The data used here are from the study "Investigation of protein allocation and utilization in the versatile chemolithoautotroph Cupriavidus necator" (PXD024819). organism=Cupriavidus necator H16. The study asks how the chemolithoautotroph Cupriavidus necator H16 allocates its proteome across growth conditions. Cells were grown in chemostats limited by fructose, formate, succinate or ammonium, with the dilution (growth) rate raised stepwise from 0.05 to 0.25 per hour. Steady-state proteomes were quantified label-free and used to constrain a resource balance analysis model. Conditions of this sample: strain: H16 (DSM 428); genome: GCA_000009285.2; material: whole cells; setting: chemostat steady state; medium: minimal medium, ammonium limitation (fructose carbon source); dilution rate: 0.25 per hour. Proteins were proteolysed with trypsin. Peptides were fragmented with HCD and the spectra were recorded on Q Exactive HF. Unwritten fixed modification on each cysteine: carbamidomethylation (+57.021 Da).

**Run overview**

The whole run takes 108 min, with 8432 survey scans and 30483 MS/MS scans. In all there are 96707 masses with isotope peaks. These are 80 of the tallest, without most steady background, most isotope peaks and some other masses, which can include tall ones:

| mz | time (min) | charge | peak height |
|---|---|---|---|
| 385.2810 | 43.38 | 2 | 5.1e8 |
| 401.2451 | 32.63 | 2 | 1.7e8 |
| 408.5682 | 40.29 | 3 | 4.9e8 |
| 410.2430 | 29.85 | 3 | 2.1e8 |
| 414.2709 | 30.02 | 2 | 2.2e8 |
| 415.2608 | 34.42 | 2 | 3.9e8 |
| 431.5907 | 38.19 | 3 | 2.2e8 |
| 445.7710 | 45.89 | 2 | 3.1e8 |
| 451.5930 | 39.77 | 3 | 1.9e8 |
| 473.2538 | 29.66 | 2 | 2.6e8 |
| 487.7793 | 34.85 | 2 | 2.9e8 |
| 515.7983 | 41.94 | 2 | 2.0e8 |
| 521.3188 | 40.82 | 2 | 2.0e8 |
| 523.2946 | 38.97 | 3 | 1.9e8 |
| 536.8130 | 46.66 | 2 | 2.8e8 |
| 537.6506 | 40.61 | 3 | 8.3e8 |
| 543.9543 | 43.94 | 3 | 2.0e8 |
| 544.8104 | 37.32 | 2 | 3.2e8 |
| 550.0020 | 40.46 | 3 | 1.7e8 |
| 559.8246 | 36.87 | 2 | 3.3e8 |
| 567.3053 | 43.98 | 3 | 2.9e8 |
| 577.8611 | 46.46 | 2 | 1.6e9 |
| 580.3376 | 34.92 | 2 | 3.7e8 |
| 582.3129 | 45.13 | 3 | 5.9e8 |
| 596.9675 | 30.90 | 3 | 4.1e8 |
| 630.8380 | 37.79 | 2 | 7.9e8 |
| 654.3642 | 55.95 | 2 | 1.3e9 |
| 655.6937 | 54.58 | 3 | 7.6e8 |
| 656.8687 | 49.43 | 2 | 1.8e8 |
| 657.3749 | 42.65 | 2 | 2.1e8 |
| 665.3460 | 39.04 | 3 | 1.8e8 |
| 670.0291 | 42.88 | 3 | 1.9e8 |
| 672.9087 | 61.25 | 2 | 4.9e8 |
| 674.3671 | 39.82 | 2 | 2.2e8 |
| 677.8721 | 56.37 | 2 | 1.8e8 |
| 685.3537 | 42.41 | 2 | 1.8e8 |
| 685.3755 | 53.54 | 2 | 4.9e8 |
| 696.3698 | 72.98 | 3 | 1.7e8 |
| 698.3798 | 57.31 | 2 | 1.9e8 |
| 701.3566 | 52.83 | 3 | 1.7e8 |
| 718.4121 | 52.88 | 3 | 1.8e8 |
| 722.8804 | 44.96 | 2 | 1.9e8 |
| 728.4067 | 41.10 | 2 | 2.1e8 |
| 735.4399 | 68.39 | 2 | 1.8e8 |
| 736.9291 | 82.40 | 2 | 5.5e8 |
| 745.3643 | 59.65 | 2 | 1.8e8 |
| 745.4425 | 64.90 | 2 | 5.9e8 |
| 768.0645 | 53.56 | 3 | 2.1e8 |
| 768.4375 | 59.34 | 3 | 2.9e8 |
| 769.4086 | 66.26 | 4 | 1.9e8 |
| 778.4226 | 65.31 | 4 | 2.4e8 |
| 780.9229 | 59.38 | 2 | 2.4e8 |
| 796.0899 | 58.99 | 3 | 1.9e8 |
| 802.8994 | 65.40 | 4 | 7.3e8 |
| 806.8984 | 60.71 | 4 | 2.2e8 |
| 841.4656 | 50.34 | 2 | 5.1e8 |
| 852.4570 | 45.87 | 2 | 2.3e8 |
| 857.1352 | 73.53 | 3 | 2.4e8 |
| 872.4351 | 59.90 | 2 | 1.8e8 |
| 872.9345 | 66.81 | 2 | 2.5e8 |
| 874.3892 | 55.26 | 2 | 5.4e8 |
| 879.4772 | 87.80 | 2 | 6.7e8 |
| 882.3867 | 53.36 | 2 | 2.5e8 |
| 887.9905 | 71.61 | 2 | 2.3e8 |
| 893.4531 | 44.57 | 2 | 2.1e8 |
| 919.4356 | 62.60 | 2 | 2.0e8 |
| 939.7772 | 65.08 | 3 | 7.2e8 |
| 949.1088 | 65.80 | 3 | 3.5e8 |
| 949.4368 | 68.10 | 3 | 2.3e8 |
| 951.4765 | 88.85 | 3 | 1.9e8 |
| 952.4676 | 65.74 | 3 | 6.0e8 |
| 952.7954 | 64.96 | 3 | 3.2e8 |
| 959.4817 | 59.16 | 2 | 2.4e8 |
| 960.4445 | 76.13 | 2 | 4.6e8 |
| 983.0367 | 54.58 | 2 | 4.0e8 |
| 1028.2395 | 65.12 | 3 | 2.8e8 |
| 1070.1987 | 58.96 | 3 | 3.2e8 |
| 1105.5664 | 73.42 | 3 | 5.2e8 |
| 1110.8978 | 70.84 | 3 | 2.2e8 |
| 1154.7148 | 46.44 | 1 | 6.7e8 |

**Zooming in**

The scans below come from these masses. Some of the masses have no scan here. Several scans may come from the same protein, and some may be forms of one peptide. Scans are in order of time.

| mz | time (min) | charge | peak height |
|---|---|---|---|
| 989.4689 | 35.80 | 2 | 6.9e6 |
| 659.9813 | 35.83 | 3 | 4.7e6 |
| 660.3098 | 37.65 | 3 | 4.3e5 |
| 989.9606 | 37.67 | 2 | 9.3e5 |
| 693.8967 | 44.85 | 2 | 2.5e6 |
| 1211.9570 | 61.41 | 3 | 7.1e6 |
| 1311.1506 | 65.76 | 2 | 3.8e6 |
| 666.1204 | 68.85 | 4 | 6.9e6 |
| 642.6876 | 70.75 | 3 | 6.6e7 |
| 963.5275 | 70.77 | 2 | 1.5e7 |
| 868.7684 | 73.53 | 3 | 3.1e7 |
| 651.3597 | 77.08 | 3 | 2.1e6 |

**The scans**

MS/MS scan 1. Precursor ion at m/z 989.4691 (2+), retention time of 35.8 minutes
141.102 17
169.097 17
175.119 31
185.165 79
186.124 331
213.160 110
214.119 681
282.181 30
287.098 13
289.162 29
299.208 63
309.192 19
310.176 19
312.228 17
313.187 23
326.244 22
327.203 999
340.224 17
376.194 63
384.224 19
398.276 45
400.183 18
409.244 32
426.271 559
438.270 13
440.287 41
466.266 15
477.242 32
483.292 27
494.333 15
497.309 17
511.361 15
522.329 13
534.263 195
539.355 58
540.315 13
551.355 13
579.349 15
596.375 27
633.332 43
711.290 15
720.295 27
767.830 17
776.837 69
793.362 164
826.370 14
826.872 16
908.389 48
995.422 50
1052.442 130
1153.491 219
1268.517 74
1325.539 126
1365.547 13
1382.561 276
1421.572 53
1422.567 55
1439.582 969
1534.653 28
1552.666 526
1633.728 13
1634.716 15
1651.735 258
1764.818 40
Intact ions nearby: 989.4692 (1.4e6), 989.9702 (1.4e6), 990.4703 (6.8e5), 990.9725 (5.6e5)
Fragment assignments:
175.119  y1
289.162  y2
376.194  y3
477.242  y4
534.263  y5
633.332  y6
793.362  y7
908.389  y8
995.422  y9
1052.442  y10
1153.491  y11
1268.517  y12
1325.539  y13
1382.561  y14
1439.582  y15
720.295  y15++
1552.666  y16
776.837  y16++
1651.735  y17
826.370  y17++
1764.818  y18
214.119  b2
327.203  b3
426.271  b4
539.355  b5
596.375  b6
1421.572  y15-H2O
1422.567  y15-NH3
711.290  y15-H2O++
1534.653  y16-H2O
767.830  y16-H2O++
1633.728  y17-H2O
1634.716  y17-NH3
309.192  b3-H2O
310.176  b3-NH3
409.244  b4-NH3
522.329  b5-NH3
579.349  b6-NH3
186.124  a2
299.208  a3
398.276  a4
511.361  a5
185.165  int(VI-CO)
213.160  int(VI)
287.098  int(GGGD)
312.228  int(VIV)
326.244  int(IVI)
826.872  y17++ isotope
Putative peptide: NVIVIGGGDTGSDCVGTSNR, 99%
Protein: Glutamate synthase [NADPH] small chain (gltD, Q0K673)

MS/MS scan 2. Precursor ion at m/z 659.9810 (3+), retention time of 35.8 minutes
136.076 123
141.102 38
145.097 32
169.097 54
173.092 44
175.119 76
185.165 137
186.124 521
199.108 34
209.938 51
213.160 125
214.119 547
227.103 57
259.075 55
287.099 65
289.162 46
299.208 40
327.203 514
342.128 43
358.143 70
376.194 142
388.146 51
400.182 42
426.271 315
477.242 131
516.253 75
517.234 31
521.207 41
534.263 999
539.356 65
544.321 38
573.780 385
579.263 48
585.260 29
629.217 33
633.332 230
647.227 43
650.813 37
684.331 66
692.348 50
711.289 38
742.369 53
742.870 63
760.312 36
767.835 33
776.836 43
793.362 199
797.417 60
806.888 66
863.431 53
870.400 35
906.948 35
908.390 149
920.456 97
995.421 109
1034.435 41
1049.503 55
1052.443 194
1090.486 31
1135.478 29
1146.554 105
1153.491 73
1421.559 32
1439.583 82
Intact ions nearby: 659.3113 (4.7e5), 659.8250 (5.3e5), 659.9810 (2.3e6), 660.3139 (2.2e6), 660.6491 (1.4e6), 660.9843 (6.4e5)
The same neutral mass as scan 1, in a different charge state and at about the same time. The peaks in common include that scan's y6, y7, y8, y9, y10, y11, y15 and y16++.
Fragment assignments:
175.119  y1
289.162  y2
376.194  y3
477.242  y4
534.263  y5
633.332  y6
793.362  y7
908.390  y8
995.421  y9
1052.443  y10
1153.491  y11
1439.583  y15
776.836  y16++
214.119  b2
327.203  b3
426.271  b4
539.356  b5
516.253  y5-H2O
517.234  y5-NH3
1034.435  y10-H2O
1135.478  y11-H2O
1421.559  y15-H2O
711.289  y15-H2O++
767.835  y16-H2O++
186.124  a2
299.208  a3
185.165  int(VI-CO)
213.160  int(VI)
287.099  int(GGGD)
Putative peptide: NVIVIGGGDTGSDCVGTSNR, 99%
Protein: Glutamate synthase [NADPH] small chain (gltD, Q0K673)

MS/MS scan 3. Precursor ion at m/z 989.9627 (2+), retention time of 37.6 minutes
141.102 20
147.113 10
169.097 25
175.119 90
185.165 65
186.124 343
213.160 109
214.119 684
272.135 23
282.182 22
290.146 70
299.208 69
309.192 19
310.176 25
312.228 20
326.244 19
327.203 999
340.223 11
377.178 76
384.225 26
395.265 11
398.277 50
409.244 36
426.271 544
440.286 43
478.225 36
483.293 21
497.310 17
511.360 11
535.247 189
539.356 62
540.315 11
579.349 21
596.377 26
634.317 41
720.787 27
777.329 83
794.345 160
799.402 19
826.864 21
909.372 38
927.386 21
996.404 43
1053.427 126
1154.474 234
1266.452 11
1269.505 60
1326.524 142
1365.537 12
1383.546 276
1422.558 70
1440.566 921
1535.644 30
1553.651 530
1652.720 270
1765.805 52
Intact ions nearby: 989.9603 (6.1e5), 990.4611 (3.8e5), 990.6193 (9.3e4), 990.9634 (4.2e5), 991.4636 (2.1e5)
Relative to scan 1, the neutral mass is about 0.99 Da heavier. Recurring here: scan 1's b2, b3, b4, b5, b6 and y1. Shifted by that mass: that scan's y2 to 290.146, y3 to 377.178, y4 to 478.225, y5 to 535.247, y6 to 634.317.
Fragment assignments:
175.119  y1
290.146  y2
377.178  y3
478.225  y4
535.247  y5
634.317  y6
794.345  y7
909.372  y8
996.404  y9
1053.427  y10
1154.474  y11
1269.505  y12
1326.524  y13
1383.546  y14
1440.566  y15
720.787  y15++
1553.651  y16
777.329  y16++
1652.720  y17
826.864  y17++
1765.805  y18
214.119  b2
327.203  b3
426.271  b4
539.356  b5
596.377  b6
272.135  y2-H2O
1365.537  y14-H2O
1422.558  y15-H2O
1535.644  y16-H2O
309.192  b3-H2O
310.176  b3-NH3
409.244  b4-NH3
579.349  b6-NH3
186.124  a2
299.208  a3
398.277  a4
511.360  a5
185.165  int(VI-CO)
213.160  int(VI)
312.228  int(VIV)
326.244  int(IVI)
Putative peptide: NVIVIGGGDTGSDCVGTSN[Deamidated]R, 99%
Protein: Glutamate synthase [NADPH] small chain (gltD, Q0K673)

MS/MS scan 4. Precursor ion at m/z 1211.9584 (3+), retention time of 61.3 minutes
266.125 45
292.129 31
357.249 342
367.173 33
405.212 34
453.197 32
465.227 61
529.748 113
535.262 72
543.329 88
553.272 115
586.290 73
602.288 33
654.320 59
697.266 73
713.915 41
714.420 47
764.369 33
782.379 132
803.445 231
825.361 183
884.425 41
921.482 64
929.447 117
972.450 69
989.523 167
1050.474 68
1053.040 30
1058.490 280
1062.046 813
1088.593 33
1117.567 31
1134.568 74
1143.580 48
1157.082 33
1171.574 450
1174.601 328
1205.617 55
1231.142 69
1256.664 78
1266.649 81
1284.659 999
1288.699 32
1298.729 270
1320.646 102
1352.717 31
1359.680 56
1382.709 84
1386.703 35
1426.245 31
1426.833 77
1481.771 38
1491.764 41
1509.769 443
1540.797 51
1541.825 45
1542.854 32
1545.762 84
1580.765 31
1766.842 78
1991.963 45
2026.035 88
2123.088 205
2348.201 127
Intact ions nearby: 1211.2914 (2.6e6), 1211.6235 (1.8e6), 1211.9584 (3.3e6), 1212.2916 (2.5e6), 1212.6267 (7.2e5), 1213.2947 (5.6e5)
Fragment assignments:
357.249  y3
543.329  y4
803.445  y6
989.523  y7
1088.593  y8
1298.729  y10
1426.833  y11
713.915  y11++
2026.035  y16
2123.088  y17
1062.046  y17++
2348.201  y19
1174.601  y19++
1231.142  y20++
266.125  b3
367.173  b4
553.272  b6
654.320  b7
782.379  b8
929.447  b9
465.227  b9++
1058.490  b10
529.748  b10++
1171.574  b11
586.290  b11++
1284.659  b12
1509.769  b14
1053.040  y17-H2O++
1117.567  y18-NH3++
535.262  b6-H2O
764.369  b8-H2O
1266.649  b12-H2O
1491.764  b14-H2O
1143.580  a11
1256.664  a12
1481.771  a14
1205.617  precursor-NH3+++
453.197  int(PPEE)
697.266  int(PPEEED)
714.420  y11++ isotope
Putative peptide: HGATSVTQFELLPQPPEEEDKPLVWPYWPIK at M+2, 99%
Protein: Glutamate synthase [NADPH] small chain (gltD, Q0K673)

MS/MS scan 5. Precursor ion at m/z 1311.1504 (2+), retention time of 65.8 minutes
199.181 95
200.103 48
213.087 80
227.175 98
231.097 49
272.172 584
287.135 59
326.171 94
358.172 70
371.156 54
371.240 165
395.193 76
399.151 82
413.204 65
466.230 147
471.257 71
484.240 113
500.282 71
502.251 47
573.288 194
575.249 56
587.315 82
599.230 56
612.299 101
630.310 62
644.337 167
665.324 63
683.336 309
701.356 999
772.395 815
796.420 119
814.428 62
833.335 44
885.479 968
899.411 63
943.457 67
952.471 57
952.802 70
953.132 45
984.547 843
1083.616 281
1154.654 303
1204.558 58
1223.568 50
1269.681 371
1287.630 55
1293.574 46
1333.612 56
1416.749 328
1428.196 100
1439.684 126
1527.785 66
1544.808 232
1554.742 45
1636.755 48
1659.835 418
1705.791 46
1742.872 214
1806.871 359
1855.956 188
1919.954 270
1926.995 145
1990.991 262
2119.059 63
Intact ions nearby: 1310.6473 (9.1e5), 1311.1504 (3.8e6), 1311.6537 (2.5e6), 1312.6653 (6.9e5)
Fragment assignments:
272.172  y2
371.240  y3
500.282  y4
587.315  y5
644.337  y6
772.395  y8
885.479  y9
984.547  y10
1083.616  y11
1154.654  y12
1269.681  y13
1416.749  y14
1544.808  y15
1659.835  y16
1806.871  y17
1990.991  y19
2119.059  y20
231.097  b2
502.251  b5
630.310  b6
814.428  b8
1204.558  b11
1636.755  b15
1919.954  b18
1527.785  y15-NH3
1742.872  y17-CH4SO
1855.956  y18-CH4SO
1926.995  y19-CH4SO
213.087  b2-H2O
326.171  b3-H2O
413.204  b4-H2O
484.240  b5-H2O
612.299  b6-H2O
683.336  b7-H2O
796.420  b8-H2O
943.457  b9-H2O
1287.630  b12-CH4SO
1333.612  b12-H2O
200.103  int(AQ)
287.135  int(SAQ)
358.172  int(SAQA)
Putative peptide: ETISAQALM[Oxidation]DQFDAVVLAGGSEVPR at M+1, 99%
Protein: Glutamate synthase [NADPH] small chain (gltD, Q0K673)

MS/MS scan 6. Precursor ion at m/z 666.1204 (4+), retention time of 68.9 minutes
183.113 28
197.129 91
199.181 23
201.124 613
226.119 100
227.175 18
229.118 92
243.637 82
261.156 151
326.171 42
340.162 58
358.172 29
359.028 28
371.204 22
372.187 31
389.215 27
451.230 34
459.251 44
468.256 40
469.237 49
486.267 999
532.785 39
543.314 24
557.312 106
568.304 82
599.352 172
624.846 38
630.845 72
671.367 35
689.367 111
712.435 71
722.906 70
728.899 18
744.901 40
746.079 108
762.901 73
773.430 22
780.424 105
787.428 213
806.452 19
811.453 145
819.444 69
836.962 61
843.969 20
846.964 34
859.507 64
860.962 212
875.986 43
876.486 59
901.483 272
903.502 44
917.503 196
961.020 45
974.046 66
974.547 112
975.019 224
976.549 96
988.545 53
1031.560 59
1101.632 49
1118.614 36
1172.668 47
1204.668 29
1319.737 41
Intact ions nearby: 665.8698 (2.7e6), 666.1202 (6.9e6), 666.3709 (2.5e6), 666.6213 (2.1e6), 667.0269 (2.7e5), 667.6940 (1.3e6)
Fragment assignments:
261.156  y2
389.215  y3
486.267  y4
243.637  y4++
599.352  y5
712.435  y6
859.507  y7
988.545  y8
1101.632  y9
1172.668  y10
1319.737  y11
728.899  y12++
1118.614  y20++
746.079  y20+++
811.453  y22+++
229.118  b2
326.171  b3
1204.668  b12
671.367  b13++
744.901  b14++
780.424  b15++
836.962  b16++
901.483  b17++
975.019  b18++
1031.560  b19++
371.204  y3-H2O
372.187  y3-NH3
468.256  y4-H2O
469.237  y4-NH3
201.124  a2
197.129  int(PV)
199.181  int(LI-CO)
226.119  int(PQ)
227.175  int(LI)
340.162  int(PQN)
Putative peptide: DLPVPGRDLAGIHFALEFLIPQNK at M+1, 99%
Protein: Glutamate synthase [NADPH] small chain (gltD, Q0K673)

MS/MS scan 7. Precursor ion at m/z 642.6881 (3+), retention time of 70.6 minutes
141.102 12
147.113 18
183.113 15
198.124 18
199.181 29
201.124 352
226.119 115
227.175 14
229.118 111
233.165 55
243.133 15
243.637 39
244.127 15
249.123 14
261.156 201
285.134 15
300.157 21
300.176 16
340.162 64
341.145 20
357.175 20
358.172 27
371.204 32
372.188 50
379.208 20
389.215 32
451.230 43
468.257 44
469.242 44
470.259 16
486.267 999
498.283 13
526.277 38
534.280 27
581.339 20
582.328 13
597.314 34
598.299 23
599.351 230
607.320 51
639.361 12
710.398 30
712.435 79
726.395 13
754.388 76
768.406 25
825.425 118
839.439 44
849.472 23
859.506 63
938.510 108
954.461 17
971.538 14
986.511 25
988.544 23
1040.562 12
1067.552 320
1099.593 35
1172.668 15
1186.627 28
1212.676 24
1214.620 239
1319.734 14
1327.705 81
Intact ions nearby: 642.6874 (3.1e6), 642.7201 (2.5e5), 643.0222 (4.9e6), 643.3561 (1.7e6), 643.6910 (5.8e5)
Fragment assignments:
147.113  y1
261.156  y2
389.215  y3
486.267  y4
243.637  y4++
599.351  y5
300.176  y5++
712.435  y6
859.506  y7
988.544  y8
1172.668  y10
1319.734  y11
849.472  y15++
229.118  b2
300.157  b3
357.175  b4
470.259  b5
607.320  b6
754.388  b7
825.425  b8
938.510  b9
1067.552  b10
534.280  b10++
1214.620  b11
1327.705  b12
244.127  y2-NH3
371.204  y3-H2O
372.188  y3-NH3
468.257  y4-H2O
469.242  y4-NH3
582.328  y5-NH3
201.124  a2
726.395  a7
1186.627  a11
198.124  int(PQ-CO)
199.181  int(LI-CO)
226.119  int(PQ)
227.175  int(LI)
243.133  int(LE)
285.134  int(HF)
340.162  int(PQN)
379.208  int(AGIH)
Putative peptide: DLAGIHFALEFLIPQNK, 99%
Protein: Glutamate synthase [NADPH] small chain (gltD, Q0K673)

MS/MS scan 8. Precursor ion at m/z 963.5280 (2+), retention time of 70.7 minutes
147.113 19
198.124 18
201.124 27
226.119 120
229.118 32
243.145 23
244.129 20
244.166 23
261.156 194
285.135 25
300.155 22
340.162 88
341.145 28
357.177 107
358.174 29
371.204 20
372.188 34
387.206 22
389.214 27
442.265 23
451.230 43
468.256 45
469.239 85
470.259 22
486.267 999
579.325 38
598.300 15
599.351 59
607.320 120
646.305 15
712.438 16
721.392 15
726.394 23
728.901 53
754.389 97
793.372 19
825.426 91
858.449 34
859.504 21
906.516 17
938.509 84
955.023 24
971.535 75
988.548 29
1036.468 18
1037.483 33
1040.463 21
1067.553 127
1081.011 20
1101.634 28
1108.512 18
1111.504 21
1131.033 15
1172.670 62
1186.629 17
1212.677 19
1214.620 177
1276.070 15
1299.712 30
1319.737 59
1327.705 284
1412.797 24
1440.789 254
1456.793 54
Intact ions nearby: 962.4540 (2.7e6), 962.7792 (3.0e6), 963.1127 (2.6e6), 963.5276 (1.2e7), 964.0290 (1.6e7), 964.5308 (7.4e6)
The same neutral mass as scan 7, at another charge and at about the same time. Shared peaks include that scan's y3, y4, y5, y6, y7, y8, y10 and y11.
Fragment assignments:
147.113  y1
261.156  y2
389.214  y3
486.267  y4
599.351  y5
712.438  y6
859.504  y7
988.548  y8
1101.634  y9
1172.670  y10
1319.737  y11
1456.793  y12
728.901  y12++
229.118  b2
300.155  b3
357.177  b4
470.259  b5
607.320  b6
754.389  b7
825.426  b8
938.509  b9
1067.553  b10
1214.620  b11
1327.705  b12
1440.789  b13
243.145  y2-H2O
244.129  y2-NH3
371.204  y3-H2O
372.188  y3-NH3
468.256  y4-H2O
469.239  y4-NH3
201.124  a2
442.265  a5
579.325  a6
726.394  a7
1186.629  a11
1299.712  a12
1412.797  a13
955.023  precursor-NH3++
198.124  int(PQ-CO)
226.119  int(PQ)
285.135  int(HF)
340.162  int(PQN)
Putative peptide: DLAGIHFALEFLIPQNK, 99%
Protein: Glutamate synthase [NADPH] small chain (gltD, Q0K673)

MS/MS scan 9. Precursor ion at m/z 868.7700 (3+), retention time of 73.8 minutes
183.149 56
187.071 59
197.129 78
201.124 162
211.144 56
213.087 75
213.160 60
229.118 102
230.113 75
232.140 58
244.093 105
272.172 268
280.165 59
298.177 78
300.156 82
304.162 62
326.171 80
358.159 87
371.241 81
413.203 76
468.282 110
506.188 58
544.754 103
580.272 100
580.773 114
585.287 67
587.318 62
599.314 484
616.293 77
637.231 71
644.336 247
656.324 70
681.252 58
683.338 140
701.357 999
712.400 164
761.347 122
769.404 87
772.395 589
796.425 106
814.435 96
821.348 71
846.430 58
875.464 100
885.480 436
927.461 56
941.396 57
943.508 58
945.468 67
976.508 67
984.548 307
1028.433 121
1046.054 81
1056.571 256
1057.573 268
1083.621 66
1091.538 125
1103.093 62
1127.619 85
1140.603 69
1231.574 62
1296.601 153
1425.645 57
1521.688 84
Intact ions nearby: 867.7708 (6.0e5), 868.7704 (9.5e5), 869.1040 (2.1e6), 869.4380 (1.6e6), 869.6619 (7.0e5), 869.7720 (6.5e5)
Fragment assignments:
272.172  y2
371.241  y3
587.318  y5
644.336  y6
772.395  y8
885.480  y9
984.548  y10
1083.621  y11
814.435  b8
945.468  b9
1521.688  b14
213.087  b2-H2O
326.171  b3-H2O
413.203  b4-H2O
683.338  b7-H2O
796.425  b8-H2O
927.461  b9-H2O
197.129  int(VP)
201.124  int(IS)
213.160  int(VL)
229.118  int(EV)
244.093  int(DQ)
506.188  int(DQFD)
Putative peptide: ETISAQALMDQFDAVVLAGGSEVPR, 90%
Protein: Glutamate synthase [NADPH] small chain (gltD, Q0K673)
Likely also present: GELGEVAIM[Oxidation]NLADALDTYIPTPER (3+, m/z 868.77): b2 187.071, b3 300.156, y2 304.162, b6 585.287, y5 599.314, b7 656.324, y6 712.400, b8 769.404, y7 875.464, y8 976.508, y9 1091.538

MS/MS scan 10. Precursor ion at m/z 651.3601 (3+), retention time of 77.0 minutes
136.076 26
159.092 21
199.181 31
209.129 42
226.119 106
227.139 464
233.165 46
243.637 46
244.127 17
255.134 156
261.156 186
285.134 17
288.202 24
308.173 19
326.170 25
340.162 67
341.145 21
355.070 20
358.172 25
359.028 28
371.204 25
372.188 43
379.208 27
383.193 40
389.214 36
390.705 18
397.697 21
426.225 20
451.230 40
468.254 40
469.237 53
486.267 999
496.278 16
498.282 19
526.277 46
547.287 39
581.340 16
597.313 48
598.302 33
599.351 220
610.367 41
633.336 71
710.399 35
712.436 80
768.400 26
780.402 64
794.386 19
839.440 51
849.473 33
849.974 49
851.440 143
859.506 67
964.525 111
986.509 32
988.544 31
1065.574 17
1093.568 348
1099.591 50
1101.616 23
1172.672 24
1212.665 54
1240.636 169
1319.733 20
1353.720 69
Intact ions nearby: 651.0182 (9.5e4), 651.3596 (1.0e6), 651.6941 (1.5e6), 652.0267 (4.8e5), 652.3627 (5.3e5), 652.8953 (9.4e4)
Compared with scan 7, this peptide measures about 26.02 Da heavier. The peaks in common include that scan's y4++, y5, y6, y7, y8, y10, y11 and y15++. Moved by the same mass: scan 7's b2 to 255.134, b3 to 326.170, b4 to 383.193, b5 to 496.278, b6 to 633.336.
Fragment assignments:
261.156  y2
389.214  y3
486.267  y4
243.637  y4++
599.351  y5
712.436  y6
859.506  y7
988.544  y8
1172.672  y10
1319.733  y11
849.473  y15++
255.134  b2
326.170  b3
383.193  b4
496.278  b5
633.336  b6
780.402  b7
390.705  b7++
851.440  b8
426.225  b8++
964.525  b9
1093.568  b10
547.287  b10++
1240.636  b11
1353.720  b12
244.127  y2-NH3
371.204  y3-H2O
372.188  y3-NH3
468.254  y4-H2O
469.237  y4-NH3
227.139  a2
1065.574  a10
226.119  int(PQ)
285.134  int(HF)
308.173  int(GIH)
340.162  int(PQN)
379.208  int(AGIH)
849.974  y15++ isotope
Putative peptide: [Delta:H(2)C(2)]-DLAGIHFALEFLIPQNK, 85%
Protein: Glutamate synthase [NADPH] small chain (gltD, Q0K673)

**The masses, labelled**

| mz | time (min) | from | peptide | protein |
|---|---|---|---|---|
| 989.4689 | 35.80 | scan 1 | NVIVIGGGDTGSDCVGTSNR | gltD |
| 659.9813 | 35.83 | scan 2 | NVIVIGGGDTGSDCVGTSNR | gltD |
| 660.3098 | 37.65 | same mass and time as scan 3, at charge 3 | NVIVIGGGDTGSDCVGTSN[Deamidated]R | gltD |
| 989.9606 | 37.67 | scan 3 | NVIVIGGGDTGSDCVGTSN[Deamidated]R | gltD |
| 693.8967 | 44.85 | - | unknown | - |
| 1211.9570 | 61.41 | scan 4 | HGATSVTQFELLPQPPEEEDKPLVWPYWPIK at M+2 | gltD |
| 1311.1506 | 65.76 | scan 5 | ETISAQALM[Oxidation]DQFDAVVLAGGSEVPR at M+1 | gltD |
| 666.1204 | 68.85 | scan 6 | DLPVPGRDLAGIHFALEFLIPQNK at M+1 | gltD |
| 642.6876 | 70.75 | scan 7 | DLAGIHFALEFLIPQNK | gltD |
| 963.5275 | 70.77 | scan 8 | DLAGIHFALEFLIPQNK | gltD |
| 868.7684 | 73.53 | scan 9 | ETISAQALMDQFDAVVLAGGSEVPR | gltD |
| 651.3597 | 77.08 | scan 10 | [Delta:H(2)C(2)]-DLAGIHFALEFLIPQNK | gltD |

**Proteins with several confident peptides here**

- Scans 1, 2, 3, 4, 5, 6, 7, 8, 9 and 10: 5 peptides of Glutamate synthase [NADPH] small chain (gltD, Q0K673). These scans cover residues 231-279 and 295-345 of its 487 residues.